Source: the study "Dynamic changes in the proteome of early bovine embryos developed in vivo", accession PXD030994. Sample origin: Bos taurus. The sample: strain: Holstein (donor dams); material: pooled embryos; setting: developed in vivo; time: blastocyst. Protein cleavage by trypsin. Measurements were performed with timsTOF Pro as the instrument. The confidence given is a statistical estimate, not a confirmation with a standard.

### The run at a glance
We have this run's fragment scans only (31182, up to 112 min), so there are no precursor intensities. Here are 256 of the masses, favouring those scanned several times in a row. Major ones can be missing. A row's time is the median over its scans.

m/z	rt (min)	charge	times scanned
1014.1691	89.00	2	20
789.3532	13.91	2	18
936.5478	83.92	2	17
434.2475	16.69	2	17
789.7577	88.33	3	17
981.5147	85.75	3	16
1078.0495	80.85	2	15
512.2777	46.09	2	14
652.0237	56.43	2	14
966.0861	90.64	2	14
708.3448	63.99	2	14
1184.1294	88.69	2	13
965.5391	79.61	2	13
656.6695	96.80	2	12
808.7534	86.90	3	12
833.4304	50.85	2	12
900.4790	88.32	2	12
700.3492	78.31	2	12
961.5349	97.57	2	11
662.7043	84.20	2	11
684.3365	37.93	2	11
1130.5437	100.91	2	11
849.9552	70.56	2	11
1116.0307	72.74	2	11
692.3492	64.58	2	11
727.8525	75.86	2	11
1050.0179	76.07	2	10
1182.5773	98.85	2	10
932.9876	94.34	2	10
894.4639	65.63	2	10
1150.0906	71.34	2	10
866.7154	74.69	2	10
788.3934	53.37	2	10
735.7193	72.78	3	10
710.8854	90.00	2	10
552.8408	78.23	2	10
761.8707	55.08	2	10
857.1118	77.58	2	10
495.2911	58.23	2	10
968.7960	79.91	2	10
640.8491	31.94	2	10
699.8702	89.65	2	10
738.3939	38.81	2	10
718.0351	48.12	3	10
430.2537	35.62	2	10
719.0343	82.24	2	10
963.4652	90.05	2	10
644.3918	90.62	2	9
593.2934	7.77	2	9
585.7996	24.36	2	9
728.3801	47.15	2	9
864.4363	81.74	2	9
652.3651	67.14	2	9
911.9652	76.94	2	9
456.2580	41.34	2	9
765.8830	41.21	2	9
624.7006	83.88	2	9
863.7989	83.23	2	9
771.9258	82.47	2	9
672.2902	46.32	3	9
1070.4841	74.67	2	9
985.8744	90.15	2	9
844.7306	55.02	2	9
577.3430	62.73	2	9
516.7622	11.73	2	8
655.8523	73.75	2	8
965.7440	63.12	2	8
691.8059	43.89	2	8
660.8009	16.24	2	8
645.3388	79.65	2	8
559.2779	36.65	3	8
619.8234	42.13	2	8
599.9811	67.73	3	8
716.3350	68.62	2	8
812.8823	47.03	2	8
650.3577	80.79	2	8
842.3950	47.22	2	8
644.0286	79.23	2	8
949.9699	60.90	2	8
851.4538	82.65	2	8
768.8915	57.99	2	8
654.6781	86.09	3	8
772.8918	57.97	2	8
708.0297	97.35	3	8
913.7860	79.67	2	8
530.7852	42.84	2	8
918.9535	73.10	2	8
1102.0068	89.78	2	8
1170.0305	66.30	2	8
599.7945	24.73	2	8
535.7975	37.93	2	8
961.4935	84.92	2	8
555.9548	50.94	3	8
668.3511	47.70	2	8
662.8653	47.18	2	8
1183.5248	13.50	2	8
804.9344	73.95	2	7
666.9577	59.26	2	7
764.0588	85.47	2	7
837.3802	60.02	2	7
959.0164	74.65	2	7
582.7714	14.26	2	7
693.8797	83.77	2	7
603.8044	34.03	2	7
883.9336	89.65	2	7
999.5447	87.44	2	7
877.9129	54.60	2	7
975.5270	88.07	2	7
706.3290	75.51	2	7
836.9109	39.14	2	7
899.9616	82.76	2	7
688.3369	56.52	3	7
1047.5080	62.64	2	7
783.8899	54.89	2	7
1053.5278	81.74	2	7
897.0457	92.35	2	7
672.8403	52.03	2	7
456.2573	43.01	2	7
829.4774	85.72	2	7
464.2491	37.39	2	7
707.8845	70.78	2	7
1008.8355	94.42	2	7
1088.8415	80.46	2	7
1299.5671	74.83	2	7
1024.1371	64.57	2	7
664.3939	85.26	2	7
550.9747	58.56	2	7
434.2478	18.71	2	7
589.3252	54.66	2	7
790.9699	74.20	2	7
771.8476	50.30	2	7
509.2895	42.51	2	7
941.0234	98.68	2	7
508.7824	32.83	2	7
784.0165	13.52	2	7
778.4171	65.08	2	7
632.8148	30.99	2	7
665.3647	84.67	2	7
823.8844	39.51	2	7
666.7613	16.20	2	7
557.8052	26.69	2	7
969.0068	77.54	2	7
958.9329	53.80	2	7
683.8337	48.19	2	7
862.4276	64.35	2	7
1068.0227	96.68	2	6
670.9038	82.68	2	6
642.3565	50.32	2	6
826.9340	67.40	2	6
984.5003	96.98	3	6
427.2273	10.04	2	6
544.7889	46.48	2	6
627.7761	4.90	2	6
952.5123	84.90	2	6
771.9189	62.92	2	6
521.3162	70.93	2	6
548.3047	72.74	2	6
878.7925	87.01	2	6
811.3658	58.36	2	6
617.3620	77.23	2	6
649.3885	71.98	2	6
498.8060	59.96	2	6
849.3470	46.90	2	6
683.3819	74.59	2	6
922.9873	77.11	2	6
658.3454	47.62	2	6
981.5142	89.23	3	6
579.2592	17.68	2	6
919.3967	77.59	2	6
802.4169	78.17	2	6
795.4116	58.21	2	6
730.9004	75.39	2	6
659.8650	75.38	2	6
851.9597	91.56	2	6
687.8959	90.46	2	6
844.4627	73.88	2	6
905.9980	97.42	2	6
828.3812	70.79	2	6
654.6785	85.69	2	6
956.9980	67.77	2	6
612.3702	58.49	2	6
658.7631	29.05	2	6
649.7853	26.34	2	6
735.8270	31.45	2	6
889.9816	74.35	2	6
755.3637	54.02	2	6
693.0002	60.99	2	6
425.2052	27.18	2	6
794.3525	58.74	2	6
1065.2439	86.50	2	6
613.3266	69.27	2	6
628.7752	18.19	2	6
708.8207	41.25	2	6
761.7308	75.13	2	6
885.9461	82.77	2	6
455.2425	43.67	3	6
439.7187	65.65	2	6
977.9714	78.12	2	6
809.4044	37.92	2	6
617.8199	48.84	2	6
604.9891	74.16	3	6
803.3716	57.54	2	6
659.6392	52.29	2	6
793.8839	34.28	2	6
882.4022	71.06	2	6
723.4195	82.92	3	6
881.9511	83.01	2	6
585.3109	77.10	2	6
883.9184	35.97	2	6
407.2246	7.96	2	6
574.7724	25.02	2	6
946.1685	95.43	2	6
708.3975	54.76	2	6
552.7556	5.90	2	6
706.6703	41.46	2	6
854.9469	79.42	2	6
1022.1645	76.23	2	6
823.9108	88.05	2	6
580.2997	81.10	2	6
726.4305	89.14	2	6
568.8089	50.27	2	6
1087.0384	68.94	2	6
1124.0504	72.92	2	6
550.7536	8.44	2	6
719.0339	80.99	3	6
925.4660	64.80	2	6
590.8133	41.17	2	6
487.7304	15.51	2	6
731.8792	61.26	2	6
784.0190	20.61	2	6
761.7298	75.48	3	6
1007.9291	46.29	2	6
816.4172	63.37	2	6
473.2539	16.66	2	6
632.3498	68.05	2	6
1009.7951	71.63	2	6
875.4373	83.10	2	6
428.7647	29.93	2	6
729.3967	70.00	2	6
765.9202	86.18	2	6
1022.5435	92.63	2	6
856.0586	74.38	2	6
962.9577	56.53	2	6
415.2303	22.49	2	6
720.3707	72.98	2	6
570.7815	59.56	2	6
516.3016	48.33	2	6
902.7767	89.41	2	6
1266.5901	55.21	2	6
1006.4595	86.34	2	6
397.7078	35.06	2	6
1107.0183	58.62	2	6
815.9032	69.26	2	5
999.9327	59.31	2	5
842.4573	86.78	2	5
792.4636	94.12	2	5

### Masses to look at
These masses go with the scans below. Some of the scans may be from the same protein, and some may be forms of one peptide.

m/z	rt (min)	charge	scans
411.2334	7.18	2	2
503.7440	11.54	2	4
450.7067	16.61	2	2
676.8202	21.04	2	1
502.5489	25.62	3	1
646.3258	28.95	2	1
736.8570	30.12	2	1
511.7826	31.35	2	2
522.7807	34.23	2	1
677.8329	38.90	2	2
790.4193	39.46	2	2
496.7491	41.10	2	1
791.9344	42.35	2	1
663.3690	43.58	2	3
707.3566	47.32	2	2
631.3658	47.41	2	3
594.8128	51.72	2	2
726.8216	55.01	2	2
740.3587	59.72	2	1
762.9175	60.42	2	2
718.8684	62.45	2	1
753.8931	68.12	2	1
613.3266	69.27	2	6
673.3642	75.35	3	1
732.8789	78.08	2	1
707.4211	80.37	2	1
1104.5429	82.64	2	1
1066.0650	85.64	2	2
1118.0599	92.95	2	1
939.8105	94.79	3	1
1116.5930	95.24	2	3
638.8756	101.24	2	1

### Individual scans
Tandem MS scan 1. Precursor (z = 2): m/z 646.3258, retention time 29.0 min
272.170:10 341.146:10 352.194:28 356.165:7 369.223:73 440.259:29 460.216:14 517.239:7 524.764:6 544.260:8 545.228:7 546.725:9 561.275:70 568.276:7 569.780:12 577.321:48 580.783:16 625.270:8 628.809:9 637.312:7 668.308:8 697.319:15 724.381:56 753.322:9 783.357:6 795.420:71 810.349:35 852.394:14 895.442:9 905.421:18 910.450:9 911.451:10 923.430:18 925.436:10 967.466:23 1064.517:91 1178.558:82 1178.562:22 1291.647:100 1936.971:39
What each peak is: y2 (272.17), y3 (369.22), y4 (440.26), y5 (577.32), y6 (724.38), y7 (795.42), y8 (910.45), y9 (967.47), y10 (1064.52), y11^2 (561.28), y12 (1178.56), b7 (568.28), b9 (852.39), b10 (923.43), y3-NH3 (352.19), y12-H2O^2 (580.78), b8-H2O (697.32), b10-H2O (905.42), a10 (895.44), p-H2O^2 (637.31), p (1291.65), int(PGDA) (341.15), int(PGDAFH) (625.27), y8 iso1 (911.45)
Rank 1: LGGPGDAFHAPPR - 0.99
From: Alpha-L-iduronidase (IDUA, E1BDR2)

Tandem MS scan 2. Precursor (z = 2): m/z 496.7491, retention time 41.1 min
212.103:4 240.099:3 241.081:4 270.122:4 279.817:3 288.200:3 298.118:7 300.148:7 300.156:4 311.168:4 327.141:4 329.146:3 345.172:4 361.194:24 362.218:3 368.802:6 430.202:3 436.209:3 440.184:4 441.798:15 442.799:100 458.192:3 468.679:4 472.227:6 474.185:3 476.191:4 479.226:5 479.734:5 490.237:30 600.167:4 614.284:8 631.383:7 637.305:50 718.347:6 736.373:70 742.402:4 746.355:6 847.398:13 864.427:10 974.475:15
What each peak is: y2 (361.19), y3 (490.24), y4 (637.31), y5 (736.37), y6 (864.43), y3-H2O (472.23), y6-NH3 (847.40), b2-NH3 (240.10), b5-H2O (614.28)
Rank 1: QQVFEWR - 0.99
From: Alpha-L-iduronidase (IDUA, E1BDR2)

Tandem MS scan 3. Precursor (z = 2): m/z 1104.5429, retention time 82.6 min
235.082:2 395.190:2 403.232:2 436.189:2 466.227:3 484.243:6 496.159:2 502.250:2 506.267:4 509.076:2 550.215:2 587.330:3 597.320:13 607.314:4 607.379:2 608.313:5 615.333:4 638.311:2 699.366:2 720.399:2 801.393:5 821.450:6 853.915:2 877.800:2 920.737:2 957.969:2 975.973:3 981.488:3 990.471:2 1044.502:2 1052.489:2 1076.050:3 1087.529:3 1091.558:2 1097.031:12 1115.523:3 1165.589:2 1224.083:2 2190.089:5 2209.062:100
What each peak is: y4 (506.27), y5 (607.31), y6 (720.40), y7 (821.45), y8 (981.49), y10 (1165.59), y15^2 (853.92), b5 (502.25), b6 (615.33), b8 (801.39), b5-H2O (484.24), b6-H2O (597.32)
Rank 1: EATSLLGENQALC(+57.02)TITSFPR - 0.90
From: a variant or close relative of Glutamate--cysteine ligase (GCLC, A0A3Q1MN33)

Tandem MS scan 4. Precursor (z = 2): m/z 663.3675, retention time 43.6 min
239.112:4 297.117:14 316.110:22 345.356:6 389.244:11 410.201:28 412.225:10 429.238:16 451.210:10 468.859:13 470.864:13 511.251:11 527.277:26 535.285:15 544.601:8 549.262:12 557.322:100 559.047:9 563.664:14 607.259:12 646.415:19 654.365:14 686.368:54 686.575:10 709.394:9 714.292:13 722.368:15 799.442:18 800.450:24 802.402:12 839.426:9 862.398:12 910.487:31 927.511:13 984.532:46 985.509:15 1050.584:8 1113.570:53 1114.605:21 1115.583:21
What each peak is: y3 (389.24), y5 (557.32), y6 (686.37), y7 (799.44), y8 (927.51), y9 (984.53), y10 (1113.57), b5 (527.28), b10 (1050.58), y8-NH3 (910.49), p-H2O^2 (654.37)
Rank 1: VIEGQLEPALEK - 0.99
From: Leucine-rich PPR motif-containing protein, mitochondrial (LRPPRC, A0AAA9SR44)

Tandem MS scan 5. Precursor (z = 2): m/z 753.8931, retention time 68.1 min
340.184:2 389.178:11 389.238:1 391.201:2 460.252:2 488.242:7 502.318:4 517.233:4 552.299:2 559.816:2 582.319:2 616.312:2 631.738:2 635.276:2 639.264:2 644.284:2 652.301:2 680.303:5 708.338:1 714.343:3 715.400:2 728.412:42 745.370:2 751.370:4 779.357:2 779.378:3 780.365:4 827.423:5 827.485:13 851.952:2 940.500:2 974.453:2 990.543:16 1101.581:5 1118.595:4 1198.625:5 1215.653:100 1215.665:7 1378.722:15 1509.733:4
What each peak is: y3 (389.24), y4 (502.32), y6 (728.41), y7 (827.49), y8 (990.54), y9 (1118.60), y9^2 (559.82), y10 (1215.67), y11 (1378.72), b4 (389.18), b5 (517.23), b6 (680.30), b7 (779.38), y9-NH3 (1101.58), y10-NH3 (1198.63), a6 (652.30), a7 (751.37), p-NH3^2 (745.37), int(PEI) (340.18), int(PQYVPE) (714.34)
Rank 1: AGYPQYVPEILEK - 0.99
From: Leucine-rich PPR motif-containing protein, mitochondrial (LRPPRC, A0AAA9SR44)

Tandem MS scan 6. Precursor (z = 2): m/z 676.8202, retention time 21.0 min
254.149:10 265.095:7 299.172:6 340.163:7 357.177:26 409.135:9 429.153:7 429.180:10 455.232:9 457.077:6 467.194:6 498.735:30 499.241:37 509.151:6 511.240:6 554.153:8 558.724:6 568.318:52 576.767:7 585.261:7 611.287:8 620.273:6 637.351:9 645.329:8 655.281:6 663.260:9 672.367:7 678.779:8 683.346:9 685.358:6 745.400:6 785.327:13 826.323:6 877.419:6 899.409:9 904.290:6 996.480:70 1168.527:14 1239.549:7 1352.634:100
What each peak is: y6 (568.32), y7 (683.35), y9 (899.41), y10 (996.48), y10^2 (498.74), y12 (1168.53), y13 (1239.55), y13^2 (620.27), b4 (357.18), b8 (785.33), y13-H2O^2 (611.29), p (1352.63), y10^2 iso1 (499.24)
Rank 1: LAGDPSEDPGAAPR - 0.90
From: Chronophin (PDXP, Q3ZBF9)

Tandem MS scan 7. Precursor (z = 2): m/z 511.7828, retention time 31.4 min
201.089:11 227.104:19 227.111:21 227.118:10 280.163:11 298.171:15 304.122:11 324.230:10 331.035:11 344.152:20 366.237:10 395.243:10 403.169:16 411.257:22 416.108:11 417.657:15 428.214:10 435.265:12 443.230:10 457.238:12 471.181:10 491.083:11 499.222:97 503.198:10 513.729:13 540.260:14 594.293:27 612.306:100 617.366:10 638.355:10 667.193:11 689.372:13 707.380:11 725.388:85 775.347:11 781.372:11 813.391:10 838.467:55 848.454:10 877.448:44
What each peak is: y2 (227.11), y5 (499.22), y6 (612.31), y7 (725.39), y8 (838.47), b3 (298.17), b4 (411.26), y6-H2O (594.29), y7-H2O (707.38), b3-H2O (280.16), int(GSQA) (344.15)
Rank 1: SPILLGSQAH - 0.99
From: 3-hydroxyisobutyrate dehydrogenase, mitochondrial (HIBADH, Q2HJD7)

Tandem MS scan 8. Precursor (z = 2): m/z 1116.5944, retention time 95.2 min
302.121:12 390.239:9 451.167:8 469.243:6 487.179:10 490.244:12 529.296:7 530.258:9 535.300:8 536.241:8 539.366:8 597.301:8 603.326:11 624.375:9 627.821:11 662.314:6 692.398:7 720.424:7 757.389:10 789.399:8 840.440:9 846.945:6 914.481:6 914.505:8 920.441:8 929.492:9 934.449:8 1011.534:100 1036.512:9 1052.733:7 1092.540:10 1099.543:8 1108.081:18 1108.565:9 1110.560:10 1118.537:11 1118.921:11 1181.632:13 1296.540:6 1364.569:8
What each peak is: y4 (490.24), y5 (603.33), y8 (914.48), y9 (1011.53), y11 (1181.63), b10 (1108.57), b8-H2O (920.44), p-NH3^2 (1108.08), int(YLI) (390.24)
Rank 1: VYLIYGNDLGLPPVDLDLDK - 0.90
From: a variant or close relative of Phosphatidylinositol-glycan-specific phospholipase D (GPLD1, P80109)

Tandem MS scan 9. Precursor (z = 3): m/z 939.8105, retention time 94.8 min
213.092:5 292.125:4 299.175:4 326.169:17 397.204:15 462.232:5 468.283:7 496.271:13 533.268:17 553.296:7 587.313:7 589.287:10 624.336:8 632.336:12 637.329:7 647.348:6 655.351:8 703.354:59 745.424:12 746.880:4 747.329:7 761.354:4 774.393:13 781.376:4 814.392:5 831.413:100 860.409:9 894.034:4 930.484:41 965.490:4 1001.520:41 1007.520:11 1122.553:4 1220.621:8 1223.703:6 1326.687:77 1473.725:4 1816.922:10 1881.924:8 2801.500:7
What each peak is: y7 (703.35), y8 (774.39), y9 (831.41), y10 (930.48), y11 (1001.52), y14 (1326.69), b3 (292.13), b5 (462.23), b6 (533.27), b7 (632.34), b8 (745.42), b10 (1007.52), b12 (1220.62), b18 (1816.92), y6-NH3 (589.29), y9-NH3 (814.39), b15-H2O (1473.73), int(PDL) (326.17), int(PDLA) (397.20), int(PDLAV) (496.27), int(PDLAVG) (553.30)
Rank 1: FGSAVAVLDFNVDGVPDLAVGAPSVGSEK - 0.90
From: Phosphatidylinositol-glycan-specific phospholipase D (GPLD1, P80109)

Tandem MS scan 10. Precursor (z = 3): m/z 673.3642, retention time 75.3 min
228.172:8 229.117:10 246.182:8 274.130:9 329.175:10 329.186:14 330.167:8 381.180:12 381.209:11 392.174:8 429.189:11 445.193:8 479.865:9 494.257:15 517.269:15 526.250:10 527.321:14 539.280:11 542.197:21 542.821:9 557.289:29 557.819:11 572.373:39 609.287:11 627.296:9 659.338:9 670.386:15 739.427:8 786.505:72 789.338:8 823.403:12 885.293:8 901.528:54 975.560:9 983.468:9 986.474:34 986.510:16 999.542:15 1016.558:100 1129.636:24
What each peak is: -
Rank 1: unassigned

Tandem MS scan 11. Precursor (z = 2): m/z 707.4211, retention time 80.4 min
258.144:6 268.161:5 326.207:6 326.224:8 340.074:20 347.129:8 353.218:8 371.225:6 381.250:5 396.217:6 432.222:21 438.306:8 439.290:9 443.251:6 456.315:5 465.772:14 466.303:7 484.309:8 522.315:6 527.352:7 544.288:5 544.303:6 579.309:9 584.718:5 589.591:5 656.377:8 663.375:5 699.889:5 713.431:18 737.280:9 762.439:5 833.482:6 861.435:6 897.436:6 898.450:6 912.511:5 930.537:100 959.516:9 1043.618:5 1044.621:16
What each peak is: y5 (663.38), y6 (762.44), y7 (833.48), y8 (930.54), y8^2 (465.77), y9 (1043.62), y9^2 (522.32), b3 (258.14), b4 (371.23), b5 (484.31), b4-H2O (353.22), b5-H2O (466.30), a5 (456.32), int(LPAV) (381.25)
Rank 1: VGTLLPAVQFLQK - 0.99
From: Periodic tryptophan protein 2 homolog (PWP2, E1BL00)

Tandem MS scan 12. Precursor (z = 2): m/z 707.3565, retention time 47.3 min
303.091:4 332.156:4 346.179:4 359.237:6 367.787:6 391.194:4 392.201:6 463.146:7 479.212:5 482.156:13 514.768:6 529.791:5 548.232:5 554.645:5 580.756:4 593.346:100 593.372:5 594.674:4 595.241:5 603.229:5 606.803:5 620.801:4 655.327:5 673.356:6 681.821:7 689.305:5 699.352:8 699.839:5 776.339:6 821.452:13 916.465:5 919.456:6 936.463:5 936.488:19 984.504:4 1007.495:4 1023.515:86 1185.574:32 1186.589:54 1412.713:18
What each peak is: y3 (359.24), y5 (593.35), y7 (821.45), y8 (936.49), y9 (1023.52), y10 (1186.59), b3 (391.19), y8-NH3 (919.46), int(LYSD) (479.21)
Rank 1: NLYSDDIPHALR - 0.99
From: Eukaryotic translation initiation factor 3 subunit E (EIF3E, Q3T102)

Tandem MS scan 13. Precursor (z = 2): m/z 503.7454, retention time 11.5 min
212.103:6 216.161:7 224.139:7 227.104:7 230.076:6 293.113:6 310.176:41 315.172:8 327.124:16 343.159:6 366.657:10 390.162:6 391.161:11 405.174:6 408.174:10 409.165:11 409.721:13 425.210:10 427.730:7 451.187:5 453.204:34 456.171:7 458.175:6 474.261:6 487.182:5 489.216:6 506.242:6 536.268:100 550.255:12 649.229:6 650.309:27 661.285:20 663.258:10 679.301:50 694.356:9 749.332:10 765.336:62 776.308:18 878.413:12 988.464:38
What each peak is: y2 (310.18), y4 (536.27), y5 (650.31), y6 (765.34), y7 (878.41), b2-H2O (224.14), b4-H2O (453.20), b5-H2O (550.26), b6-H2O (679.30), int(NP) (212.10), int(DN) (230.08), int(EY) (293.11), int(IDN) (343.16), int(PEY) (390.16), int(DNPE) (456.17)
Rank 1: QIDNPEYK - 0.99
From: Calreticulin (CALR, P52193)

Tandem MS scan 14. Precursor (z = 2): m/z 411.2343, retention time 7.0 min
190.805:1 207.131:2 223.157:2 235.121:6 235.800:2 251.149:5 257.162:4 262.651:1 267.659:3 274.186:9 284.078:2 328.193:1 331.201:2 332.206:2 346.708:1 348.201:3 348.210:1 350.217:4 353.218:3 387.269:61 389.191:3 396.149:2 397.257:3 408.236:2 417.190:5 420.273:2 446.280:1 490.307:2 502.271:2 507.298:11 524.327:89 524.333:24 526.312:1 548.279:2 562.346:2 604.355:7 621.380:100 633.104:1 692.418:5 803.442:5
What each peak is: y2 (274.19), y3 (387.27), y4 (524.33), y5 (621.38), y6 (692.42), y6^2 (346.71), b5 (548.28), y2-NH3 (257.16), y4-NH3 (507.30), y5-NH3 (604.36), b4-H2O (417.19), int(HL) (251.15), int(PHL) (348.20), int(HLV) (350.22)
Rank 1: EAPHLVR - 0.99
From: Alpha-L-iduronidase (IDUA, E1BDR2)

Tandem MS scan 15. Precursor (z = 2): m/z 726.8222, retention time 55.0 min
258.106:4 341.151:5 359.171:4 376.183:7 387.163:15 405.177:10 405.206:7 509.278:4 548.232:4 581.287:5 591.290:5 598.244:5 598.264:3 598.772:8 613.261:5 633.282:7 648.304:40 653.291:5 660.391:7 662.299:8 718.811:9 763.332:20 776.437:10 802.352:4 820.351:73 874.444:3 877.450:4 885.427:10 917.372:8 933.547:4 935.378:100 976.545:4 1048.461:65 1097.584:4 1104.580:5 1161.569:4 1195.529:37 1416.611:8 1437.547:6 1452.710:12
What each peak is: y3 (405.21), y4 (591.29), y5 (648.30), y6 (763.33), y7 (820.35), y8 (935.38), y9 (1048.46), y10 (1195.53), y10^2 (598.26), y11^2 (662.30), b2 (258.11), b3 (405.18), b5 (633.28), y8-H2O (917.37), y11-H2O^2 (653.29), b3-H2O (387.16), int(FLD) (376.18)
Rank 1: EQFLDGDGWTER - 0.99
From: Calreticulin (CALR, P52193)

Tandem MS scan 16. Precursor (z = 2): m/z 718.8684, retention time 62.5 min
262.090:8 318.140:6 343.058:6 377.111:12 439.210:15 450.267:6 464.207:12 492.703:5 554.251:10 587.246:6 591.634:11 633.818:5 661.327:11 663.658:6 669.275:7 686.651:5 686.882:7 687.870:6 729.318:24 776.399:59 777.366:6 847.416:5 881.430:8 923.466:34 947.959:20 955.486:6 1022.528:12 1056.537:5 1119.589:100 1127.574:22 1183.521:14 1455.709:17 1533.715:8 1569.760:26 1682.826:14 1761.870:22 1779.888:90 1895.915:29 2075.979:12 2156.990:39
What each peak is: y7 (776.40), y8 (923.47), y9 (1022.53), y10 (1119.59), y11^2 (633.82), b3 (318.14), b6 (661.33), b5-CH4SO (450.27)
Rank 1: LGM(+15.99)PVFPSAAQFR - 0.90
From: Alpha-L-iduronidase (IDUA, E1BDR2)

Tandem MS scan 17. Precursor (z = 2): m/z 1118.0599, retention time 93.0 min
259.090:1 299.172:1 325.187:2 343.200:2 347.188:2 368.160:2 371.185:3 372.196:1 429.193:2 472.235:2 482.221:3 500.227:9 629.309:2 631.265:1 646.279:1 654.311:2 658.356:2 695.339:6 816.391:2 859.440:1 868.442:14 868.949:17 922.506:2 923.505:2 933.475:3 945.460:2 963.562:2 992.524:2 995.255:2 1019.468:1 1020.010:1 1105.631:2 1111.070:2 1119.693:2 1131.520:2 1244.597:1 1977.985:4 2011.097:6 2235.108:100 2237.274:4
What each peak is: y3 (347.19), y6 (695.34), y9 (992.52), y10 (1105.63), y16^2 (868.44), y18 (1977.99), b4 (371.19), b5 (500.23), b7 (654.31), y16-H2O^2 (859.44), b5-H2O (482.22), a5 (472.24), p (2235.11), int(PGPDTY) (631.27), y16^2 iso1 (868.95)
Rank 1: EAGIEPGPDTYLALLNAYAEK - 0.90
From: Leucine-rich PPR motif-containing protein, mitochondrial (LRPPRC, A0AAA9SR44)

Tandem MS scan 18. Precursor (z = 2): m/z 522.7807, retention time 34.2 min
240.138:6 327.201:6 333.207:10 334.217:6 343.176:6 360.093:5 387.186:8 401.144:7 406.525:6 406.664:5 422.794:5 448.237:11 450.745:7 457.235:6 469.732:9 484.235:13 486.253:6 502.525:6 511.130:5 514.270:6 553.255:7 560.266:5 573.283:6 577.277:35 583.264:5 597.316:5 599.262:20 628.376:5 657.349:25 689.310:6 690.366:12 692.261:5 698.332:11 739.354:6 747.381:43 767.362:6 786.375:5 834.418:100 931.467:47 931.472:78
What each peak is: y3 (333.21), y4 (448.24), y5 (577.28), y6 (690.37), y7 (747.38), y8 (834.42), y9 (931.47), b6 (597.32), y5-NH3 (560.27), y9-H2O^2 (457.24), p-NH3^2 (514.27), int(SGLE) (387.19), int(PSGLE) (484.24), int(PSGLED) (599.26)
Rank 1: LPSGLEDVSK - 0.99
From: Dipeptidase 1 (DPEP1, Q3SZM7)

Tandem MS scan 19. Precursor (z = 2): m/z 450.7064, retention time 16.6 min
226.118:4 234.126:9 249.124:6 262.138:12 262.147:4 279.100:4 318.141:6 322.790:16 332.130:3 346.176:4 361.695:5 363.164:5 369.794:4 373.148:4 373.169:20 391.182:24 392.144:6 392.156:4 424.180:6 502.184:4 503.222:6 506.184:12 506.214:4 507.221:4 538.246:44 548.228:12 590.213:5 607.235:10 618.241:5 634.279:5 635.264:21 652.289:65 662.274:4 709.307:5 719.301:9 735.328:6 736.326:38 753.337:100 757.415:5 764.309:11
What each peak is: y2 (262.14), y3 (391.18), y4 (538.25), y5 (652.29), y6 (753.34), b2 (249.12), b3 (363.16), y3-H2O (373.17), y5-H2O (634.28), y5-NH3 (635.26), y6-H2O (735.33), int(FED) (392.14), int(NFED) (506.18)
Rank 1: FTNFEDK - 0.99
From: Alpha-L-iduronidase (IDUA, E1BDR2)

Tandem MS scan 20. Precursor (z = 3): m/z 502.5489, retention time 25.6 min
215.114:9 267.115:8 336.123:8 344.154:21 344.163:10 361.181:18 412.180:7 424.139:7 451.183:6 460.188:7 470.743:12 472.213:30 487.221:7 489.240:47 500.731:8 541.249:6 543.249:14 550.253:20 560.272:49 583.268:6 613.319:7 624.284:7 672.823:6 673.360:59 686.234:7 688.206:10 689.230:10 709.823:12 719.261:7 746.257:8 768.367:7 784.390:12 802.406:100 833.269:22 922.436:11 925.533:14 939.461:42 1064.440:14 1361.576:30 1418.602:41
What each peak is: y3 (361.18), y4 (489.24), y5 (560.27), y6 (673.36), y7 (802.41), y8 (939.46), y9^2 (550.25), y11 (1361.58), y12 (1418.60), y2-NH3 (215.11), y3-NH3 (344.15), y4-NH3 (472.21), y5-NH3 (543.25), y7-H2O (784.39), y8-NH3 (922.44), y9-H2O^2 (541.25), b6-H2O (686.23)
Rank 1: SGDFC(+57.02)HEIAQEGR - 0.99
From: NLR family pyrin domain containing 14 (NLRP14, A0A3Q1LRH3)

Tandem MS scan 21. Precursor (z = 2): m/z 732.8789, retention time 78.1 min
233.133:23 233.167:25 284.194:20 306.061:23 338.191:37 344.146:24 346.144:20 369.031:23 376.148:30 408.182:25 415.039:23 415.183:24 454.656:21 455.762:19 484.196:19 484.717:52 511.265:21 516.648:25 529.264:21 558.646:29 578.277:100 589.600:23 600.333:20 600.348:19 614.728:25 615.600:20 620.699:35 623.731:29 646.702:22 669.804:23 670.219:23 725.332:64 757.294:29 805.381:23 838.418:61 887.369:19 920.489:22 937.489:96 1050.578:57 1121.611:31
What each peak is: y6 (578.28), y7 (725.33), y8 (838.42), y9 (937.49), y10 (1050.58), y11 (1121.61), b3 (344.15), b4 (415.18), y9-NH3 (920.49), int(VAL) (284.19)
Rank 1: DEVALVLFGTDGTK - 0.90
From: X-ray repair cross-complementing protein 5 (XRCC5, A0AAA9T9H6)

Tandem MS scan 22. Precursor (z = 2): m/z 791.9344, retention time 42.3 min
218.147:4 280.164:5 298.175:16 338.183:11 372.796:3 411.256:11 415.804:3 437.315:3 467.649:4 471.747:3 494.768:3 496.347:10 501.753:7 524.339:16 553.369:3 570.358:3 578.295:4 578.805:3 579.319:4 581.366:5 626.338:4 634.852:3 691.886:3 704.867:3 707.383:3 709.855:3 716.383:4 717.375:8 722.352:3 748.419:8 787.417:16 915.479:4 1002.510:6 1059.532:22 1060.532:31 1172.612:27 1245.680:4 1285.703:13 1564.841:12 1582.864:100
Relative to scan 7, this peptide measures about 560.30 Da heavier. Recurring here: that scan's b3 and b4. Moved by the same mass: scan 7's y2 to 787.42 (y6 here), y5 to 1059.53 (y9 here), y6 to 1172.61 (y10 here), y7 to 1285.70 (y11 here).
What each peak is: y2 (338.18), y4 (579.32), y5 (716.38), y6 (787.42), y7 (915.48), y8 (1002.51), y8^2 (501.75), y9 (1059.53), y10 (1172.61), y11 (1285.70), y13^2 (748.42), b3 (298.18), b4 (411.26), b5 (524.34), b6 (581.37), b12 (1245.68), y10-NH3^2 (578.30), y11-NH3^2 (634.85), b3-H2O (280.16), a5 (496.35), a6 (553.37), p (1582.86)
Rank 1: SPILLGSQAHQIYR - 0.99
From: 3-hydroxyisobutyrate dehydrogenase, mitochondrial (HIBADH, Q2HJD7)

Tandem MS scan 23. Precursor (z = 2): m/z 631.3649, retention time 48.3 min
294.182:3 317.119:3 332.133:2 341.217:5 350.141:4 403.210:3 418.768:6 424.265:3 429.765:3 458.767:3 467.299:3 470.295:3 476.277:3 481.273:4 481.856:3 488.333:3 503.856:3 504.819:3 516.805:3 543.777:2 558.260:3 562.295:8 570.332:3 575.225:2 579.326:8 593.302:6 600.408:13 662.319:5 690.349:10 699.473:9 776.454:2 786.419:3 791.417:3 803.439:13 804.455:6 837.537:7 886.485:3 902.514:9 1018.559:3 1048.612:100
What each peak is: y5 (600.41), y6 (699.47), y7^2 (418.77), y8^2 (476.28), y9 (1048.61), b6 (662.32), y4-NH3 (470.30), int(VLQ) (341.22), int(PDH) (350.14), int(PDHVL) (562.30), int(PDHVLQ) (690.35)
Rank 1: NVPDHVLQLVK - 0.99
From: Dipeptidase 1 (DPEP1, Q3SZM7)

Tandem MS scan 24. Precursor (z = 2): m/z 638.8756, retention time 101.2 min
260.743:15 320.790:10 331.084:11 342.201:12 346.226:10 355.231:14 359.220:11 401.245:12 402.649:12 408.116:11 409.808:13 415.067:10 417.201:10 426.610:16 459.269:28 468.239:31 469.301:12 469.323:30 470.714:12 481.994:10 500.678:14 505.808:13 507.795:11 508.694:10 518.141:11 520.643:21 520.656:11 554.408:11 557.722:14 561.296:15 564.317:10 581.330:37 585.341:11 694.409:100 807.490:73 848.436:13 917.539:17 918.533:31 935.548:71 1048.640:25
What each peak is: y4 (468.24), y5 (581.33), y6 (694.41), y7 (807.49), y8 (935.55), y9 (1048.64), b3 (342.20), y8-H2O (917.54), y8-NH3 (918.53), y8-H2O^2 (459.27), int(LLQ) (355.23)
Rank 1: DLLQIILSFSK - 0.99
From: Leucine-rich PPR motif-containing protein, mitochondrial (LRPPRC, A0AAA9SR44)

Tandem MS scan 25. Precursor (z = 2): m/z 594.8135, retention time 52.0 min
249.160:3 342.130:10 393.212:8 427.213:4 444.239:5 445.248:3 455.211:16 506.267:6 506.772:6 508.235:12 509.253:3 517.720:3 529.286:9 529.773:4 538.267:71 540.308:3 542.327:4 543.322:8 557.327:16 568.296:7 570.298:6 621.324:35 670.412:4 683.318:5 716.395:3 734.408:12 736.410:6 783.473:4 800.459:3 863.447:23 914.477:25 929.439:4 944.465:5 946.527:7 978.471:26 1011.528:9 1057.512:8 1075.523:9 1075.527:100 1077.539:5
What each peak is: y3 (393.21), y5 (621.32), y6 (734.41), y7 (863.45), y8 (978.47), y9 (1075.53), y9^2 (538.27), b4 (455.21), b5 (568.30), y4-CH4SO (444.24), y5-CH4SO (557.33), y6-CH4SO (670.41), y6-H2O (716.40), y8-CH4SO (914.48), y9-CH4SO (1011.53), y9-H2O (1057.51), y9-CH4SO^2 (506.27), a4 (427.21), int(PDE) (342.13), int(PDEIID) (683.32), y9-CH4SO^2 iso1 (506.77)
Rank 1: IPDEIIDM(+15.99)VK - 0.99
From: U6 snRNA-associated Sm-like protein LSm4 (LSM4, Q3ZBK6)

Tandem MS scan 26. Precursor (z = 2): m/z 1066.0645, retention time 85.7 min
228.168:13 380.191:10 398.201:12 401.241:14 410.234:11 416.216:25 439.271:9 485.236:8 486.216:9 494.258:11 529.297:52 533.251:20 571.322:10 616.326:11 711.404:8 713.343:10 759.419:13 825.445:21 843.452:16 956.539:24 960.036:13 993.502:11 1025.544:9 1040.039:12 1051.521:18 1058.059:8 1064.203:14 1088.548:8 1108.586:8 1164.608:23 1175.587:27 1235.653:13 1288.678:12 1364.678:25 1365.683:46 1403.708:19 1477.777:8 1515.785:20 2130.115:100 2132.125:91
What each peak is: y5 (533.25), y7 (759.42), y10 (1088.55), y11 (1175.59), y12 (1288.68), y14 (1515.79), b4 (416.22), b5 (529.30), b6 (616.33), b8 (843.45), b9 (956.54), y2-H2O (228.17), b4-H2O (398.20), b7-H2O (711.40), b8-H2O (825.45), b10-H2O (1025.54)
Rank 1: SQSLLSLNLSTNNLLDDGVK - 0.90
From: NLR family pyrin domain containing 14 (NLRP14, A0A3Q1LRH3)

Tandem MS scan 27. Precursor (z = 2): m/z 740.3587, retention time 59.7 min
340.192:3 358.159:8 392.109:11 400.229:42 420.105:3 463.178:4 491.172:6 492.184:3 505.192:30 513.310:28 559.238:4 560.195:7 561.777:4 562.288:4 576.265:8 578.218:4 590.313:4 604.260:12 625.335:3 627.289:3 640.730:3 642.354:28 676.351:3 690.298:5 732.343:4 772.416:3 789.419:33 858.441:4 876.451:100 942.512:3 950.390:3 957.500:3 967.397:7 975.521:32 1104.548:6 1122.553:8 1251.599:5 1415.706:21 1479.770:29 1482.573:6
What each peak is: y3 (400.23), y4 (513.31), y5 (642.35), y6 (789.42), y7 (876.45), y8 (975.52), y9 (1122.55), y9^2 (561.78), y10 (1251.60), b3 (358.16), b4 (505.19), b5 (604.26), b8 (967.40), y7-H2O (858.44), y8-H2O (957.50), y9-H2O (1104.55), a5 (576.27), int(DEM(+15.99)) (392.11)
Rank 1: IDEM(+15.99)VSFELPQR - 0.99
From: ATPase family AAA domain-containing protein 3 (ATAD3, A7YWC4)

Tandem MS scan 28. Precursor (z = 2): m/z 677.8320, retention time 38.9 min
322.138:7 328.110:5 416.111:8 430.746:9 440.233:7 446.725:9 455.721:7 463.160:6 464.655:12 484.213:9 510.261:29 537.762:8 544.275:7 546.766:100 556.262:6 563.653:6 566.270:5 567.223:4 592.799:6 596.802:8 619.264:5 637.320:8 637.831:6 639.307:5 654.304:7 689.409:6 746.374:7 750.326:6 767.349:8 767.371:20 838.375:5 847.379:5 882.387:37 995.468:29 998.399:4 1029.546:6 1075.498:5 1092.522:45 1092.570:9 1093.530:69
What each peak is: y4 (510.26), y5 (639.31), y6 (767.37), y7 (882.39), y8 (995.47), y9 (1092.52), y9^2 (546.77), y6-NH3 (750.33), y9-NH3 (1075.50), y9-H2O^2 (537.76), int(PLDQEA) (654.30)
Rank 1: YVPLDQEAYTR - 0.99
From: Arachidonate--CoA ligase (SLC27A4, Q0VCQ2)

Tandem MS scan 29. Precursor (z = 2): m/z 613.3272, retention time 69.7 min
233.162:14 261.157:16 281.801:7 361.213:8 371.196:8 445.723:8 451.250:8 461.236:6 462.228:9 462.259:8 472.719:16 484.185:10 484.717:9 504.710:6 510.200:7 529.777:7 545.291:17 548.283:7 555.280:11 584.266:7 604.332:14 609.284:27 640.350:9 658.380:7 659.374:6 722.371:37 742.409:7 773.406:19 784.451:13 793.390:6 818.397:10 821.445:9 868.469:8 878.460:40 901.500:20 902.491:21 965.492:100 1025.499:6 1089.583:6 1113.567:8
What each peak is: y4 (462.26), y5 (609.28), y6 (722.37), y7 (821.45), y8 (878.46), y9 (965.49), b2 (261.16), y5-CH4SO (545.29), y9-CH4SO (901.50), y10-NH3^2 (548.28), a2 (233.16), p-H2O^2 (604.33)
Rank 1: LFSGVLM(+15.99)DLSK - 0.99
From: PWWP domain containing 2A (PWWP2A, A0AAA9SK59)

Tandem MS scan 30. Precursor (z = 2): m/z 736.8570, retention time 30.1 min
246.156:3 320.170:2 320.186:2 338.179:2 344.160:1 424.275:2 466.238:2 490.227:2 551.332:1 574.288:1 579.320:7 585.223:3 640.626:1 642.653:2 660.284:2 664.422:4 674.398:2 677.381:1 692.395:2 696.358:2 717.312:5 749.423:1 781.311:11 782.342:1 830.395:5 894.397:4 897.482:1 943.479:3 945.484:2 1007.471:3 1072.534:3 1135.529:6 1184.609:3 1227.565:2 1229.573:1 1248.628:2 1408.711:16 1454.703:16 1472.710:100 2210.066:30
What each peak is: y2 (246.16), y4 (490.23), y7 (781.31), y8 (894.40), y9 (1007.47), y10 (1135.53), y11 (1248.63), b3 (338.18), b4 (466.24), b5 (579.32), b6 (692.40), b7 (749.42), b11 (1227.57), y3-NH3 (344.16), y7-CH4SO (717.31), y8-CH4SO (830.40), y9-CH4SO (943.48), b3-H2O (320.17), b6-H2O (674.40), p (1472.71)
Rank 1: HSIQLLGM(+15.99)SEDAR - 0.99
From: NLR family pyrin domain containing 14 (NLRP14, A0A3Q1LRH3)

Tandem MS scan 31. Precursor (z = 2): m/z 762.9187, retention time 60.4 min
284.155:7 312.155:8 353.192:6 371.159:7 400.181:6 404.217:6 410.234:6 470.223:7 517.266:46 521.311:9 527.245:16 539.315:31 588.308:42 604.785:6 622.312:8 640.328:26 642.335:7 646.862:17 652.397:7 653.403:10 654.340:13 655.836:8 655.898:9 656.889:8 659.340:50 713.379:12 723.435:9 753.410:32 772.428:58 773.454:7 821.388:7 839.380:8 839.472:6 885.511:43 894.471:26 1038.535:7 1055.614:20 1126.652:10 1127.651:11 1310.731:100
What each peak is: y7 (517.27), y8 (588.31), y9 (659.34), y10 (772.43), y11 (885.51), y13 (1055.61), y14 (1126.65), y16 (1310.73), y17^2 (713.38), b3 (312.16), b5 (470.22), b6 (527.25), b7 (640.33), b8 (753.41), y16-H2O^2 (646.86), b7-H2O (622.31), a3 (284.16), int(PSAGLL) (539.32), y14 iso1 (1127.65)
Rank 1: VDPSAGLLIAAGGGGAAK - 0.99
From: Prolactin regulatory element-binding protein (PREB, A0AAA9RV38)

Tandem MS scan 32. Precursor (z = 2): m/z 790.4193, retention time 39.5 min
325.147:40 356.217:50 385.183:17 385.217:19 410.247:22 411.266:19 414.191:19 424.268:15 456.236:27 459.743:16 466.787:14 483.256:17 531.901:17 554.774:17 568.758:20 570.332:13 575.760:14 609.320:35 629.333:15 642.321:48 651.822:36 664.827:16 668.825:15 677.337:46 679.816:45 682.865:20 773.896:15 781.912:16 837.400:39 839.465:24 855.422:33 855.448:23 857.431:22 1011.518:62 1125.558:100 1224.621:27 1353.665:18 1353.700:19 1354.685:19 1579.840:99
What each peak is: y3 (385.22), y6 (642.32), y8 (855.42), y10 (1011.52), y11 (1125.56), y12 (1224.62), y13 (1353.67), y13^2 (677.34), b3 (356.22), b8 (839.47), y11-NH3^2 (554.77), y13-NH3^2 (668.83), b6-NH3 (609.32), p-NH3^2 (781.91), p (1579.84), int(NGVN) (385.18)
Rank 1: ILEVNGVNVEGATHK - 0.99
From: Sorting nexin-27 (SNX27, A5PKA5)

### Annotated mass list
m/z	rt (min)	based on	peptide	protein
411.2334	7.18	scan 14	EAPHLVR	IDUA
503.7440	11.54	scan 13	QIDNPEYK	CALR
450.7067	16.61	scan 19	FTNFEDK	IDUA
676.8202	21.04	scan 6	LAGDPSEDPGAAPR	PDXP
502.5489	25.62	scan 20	SGDFC(+57.02)HEIAQEGR	NLRP14
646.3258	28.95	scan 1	LGGPGDAFHAPPR	IDUA
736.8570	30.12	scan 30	HSIQLLGM(+15.99)SEDAR	NLRP14
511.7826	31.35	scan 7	SPILLGSQAH	HIBADH
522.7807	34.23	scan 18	LPSGLEDVSK	DPEP1
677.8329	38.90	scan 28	YVPLDQEAYTR	SLC27A4
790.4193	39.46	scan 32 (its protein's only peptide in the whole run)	ILEVNGVNVEGATHK	SNX27 (rests on one peptide)
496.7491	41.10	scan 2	QQVFEWR	IDUA
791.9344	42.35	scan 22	SPILLGSQAHQIYR	HIBADH
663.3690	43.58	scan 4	VIEGQLEPALEK	LRPPRC
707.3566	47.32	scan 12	NLYSDDIPHALR	EIF3E
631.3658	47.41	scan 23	NVPDHVLQLVK	DPEP1
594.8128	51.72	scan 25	IPDEIIDM(+15.99)VK	LSM4
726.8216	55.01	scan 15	EQFLDGDGWTER	CALR
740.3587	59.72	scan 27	IDEM(+15.99)VSFELPQR	ATAD3
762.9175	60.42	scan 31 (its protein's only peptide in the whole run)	VDPSAGLLIAAGGGGAAK	PREB (rests on one peptide)
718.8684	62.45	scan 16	LGM(+15.99)PVFPSAAQFR	IDUA
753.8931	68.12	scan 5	AGYPQYVPEILEK	LRPPRC
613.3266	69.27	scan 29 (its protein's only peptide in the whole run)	LFSGVLM(+15.99)DLSK	PWWP2A (rests on one peptide)
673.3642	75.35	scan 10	unassigned	-
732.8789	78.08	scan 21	DEVALVLFGTDGTK	XRCC5
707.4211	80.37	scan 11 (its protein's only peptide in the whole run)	VGTLLPAVQFLQK	PWP2 (rests on one peptide)
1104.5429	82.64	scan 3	EATSLLGENQALC(+57.02)TITSFPR	a variant or close relative of GCLC
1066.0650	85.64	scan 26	SQSLLSLNLSTNNLLDDGVK	NLRP14
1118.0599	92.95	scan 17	EAGIEPGPDTYLALLNAYAEK	LRPPRC
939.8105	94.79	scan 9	FGSAVAVLDFNVDGVPDLAVGAPSVGSEK	GPLD1
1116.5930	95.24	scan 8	VYLIYGNDLGLPPVDLDLDK	a variant or close relative of GPLD1
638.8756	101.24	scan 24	DLLQIILSFSK	LRPPRC

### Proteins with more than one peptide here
- Scans 1, 2, 14, 16 and 19: 5 peptides of Alpha-L-iduronidase (IDUA, E1BDR2). These scans cover residues 26-32, 139-152, 217-229 and 489-501 of its 651 residues.
- Scans 4, 5, 17 and 24: 4 peptides of Leucine-rich PPR motif-containing protein, mitochondrial (LRPPRC, A0AAA9SR44). These scans cover residues 261-281, 305-328 and 1235-1246 of its 1404 residues.
- Scans 7 and 22: 2 peptides of 3-hydroxyisobutyrate dehydrogenase, mitochondrial (HIBADH, Q2HJD7). These scans cover residues 298-311 of its 336 residues.
- Scans 8 and 9: 2 peptides of Phosphatidylinositol-glycan-specific phospholipase D (GPLD1, P80109) or of its close relatives.
- Scans 13 and 15: 2 peptides of Calreticulin (CALR, P52193). These scans cover residues 25-36 and 279-286 of its 417 residues.
- Scans 18 and 23: 2 peptides of Dipeptidase 1 (DPEP1, Q3SZM7). These scans cover residues 247-257 and 311-320 of its 410 residues.
- Scans 20, 26 and 30: 3 peptides of NLR family pyrin domain containing 14 (NLRP14, A0A3Q1LRH3). These scans cover residues 148-160, 324-336 and 788-807 of its 1096 residues.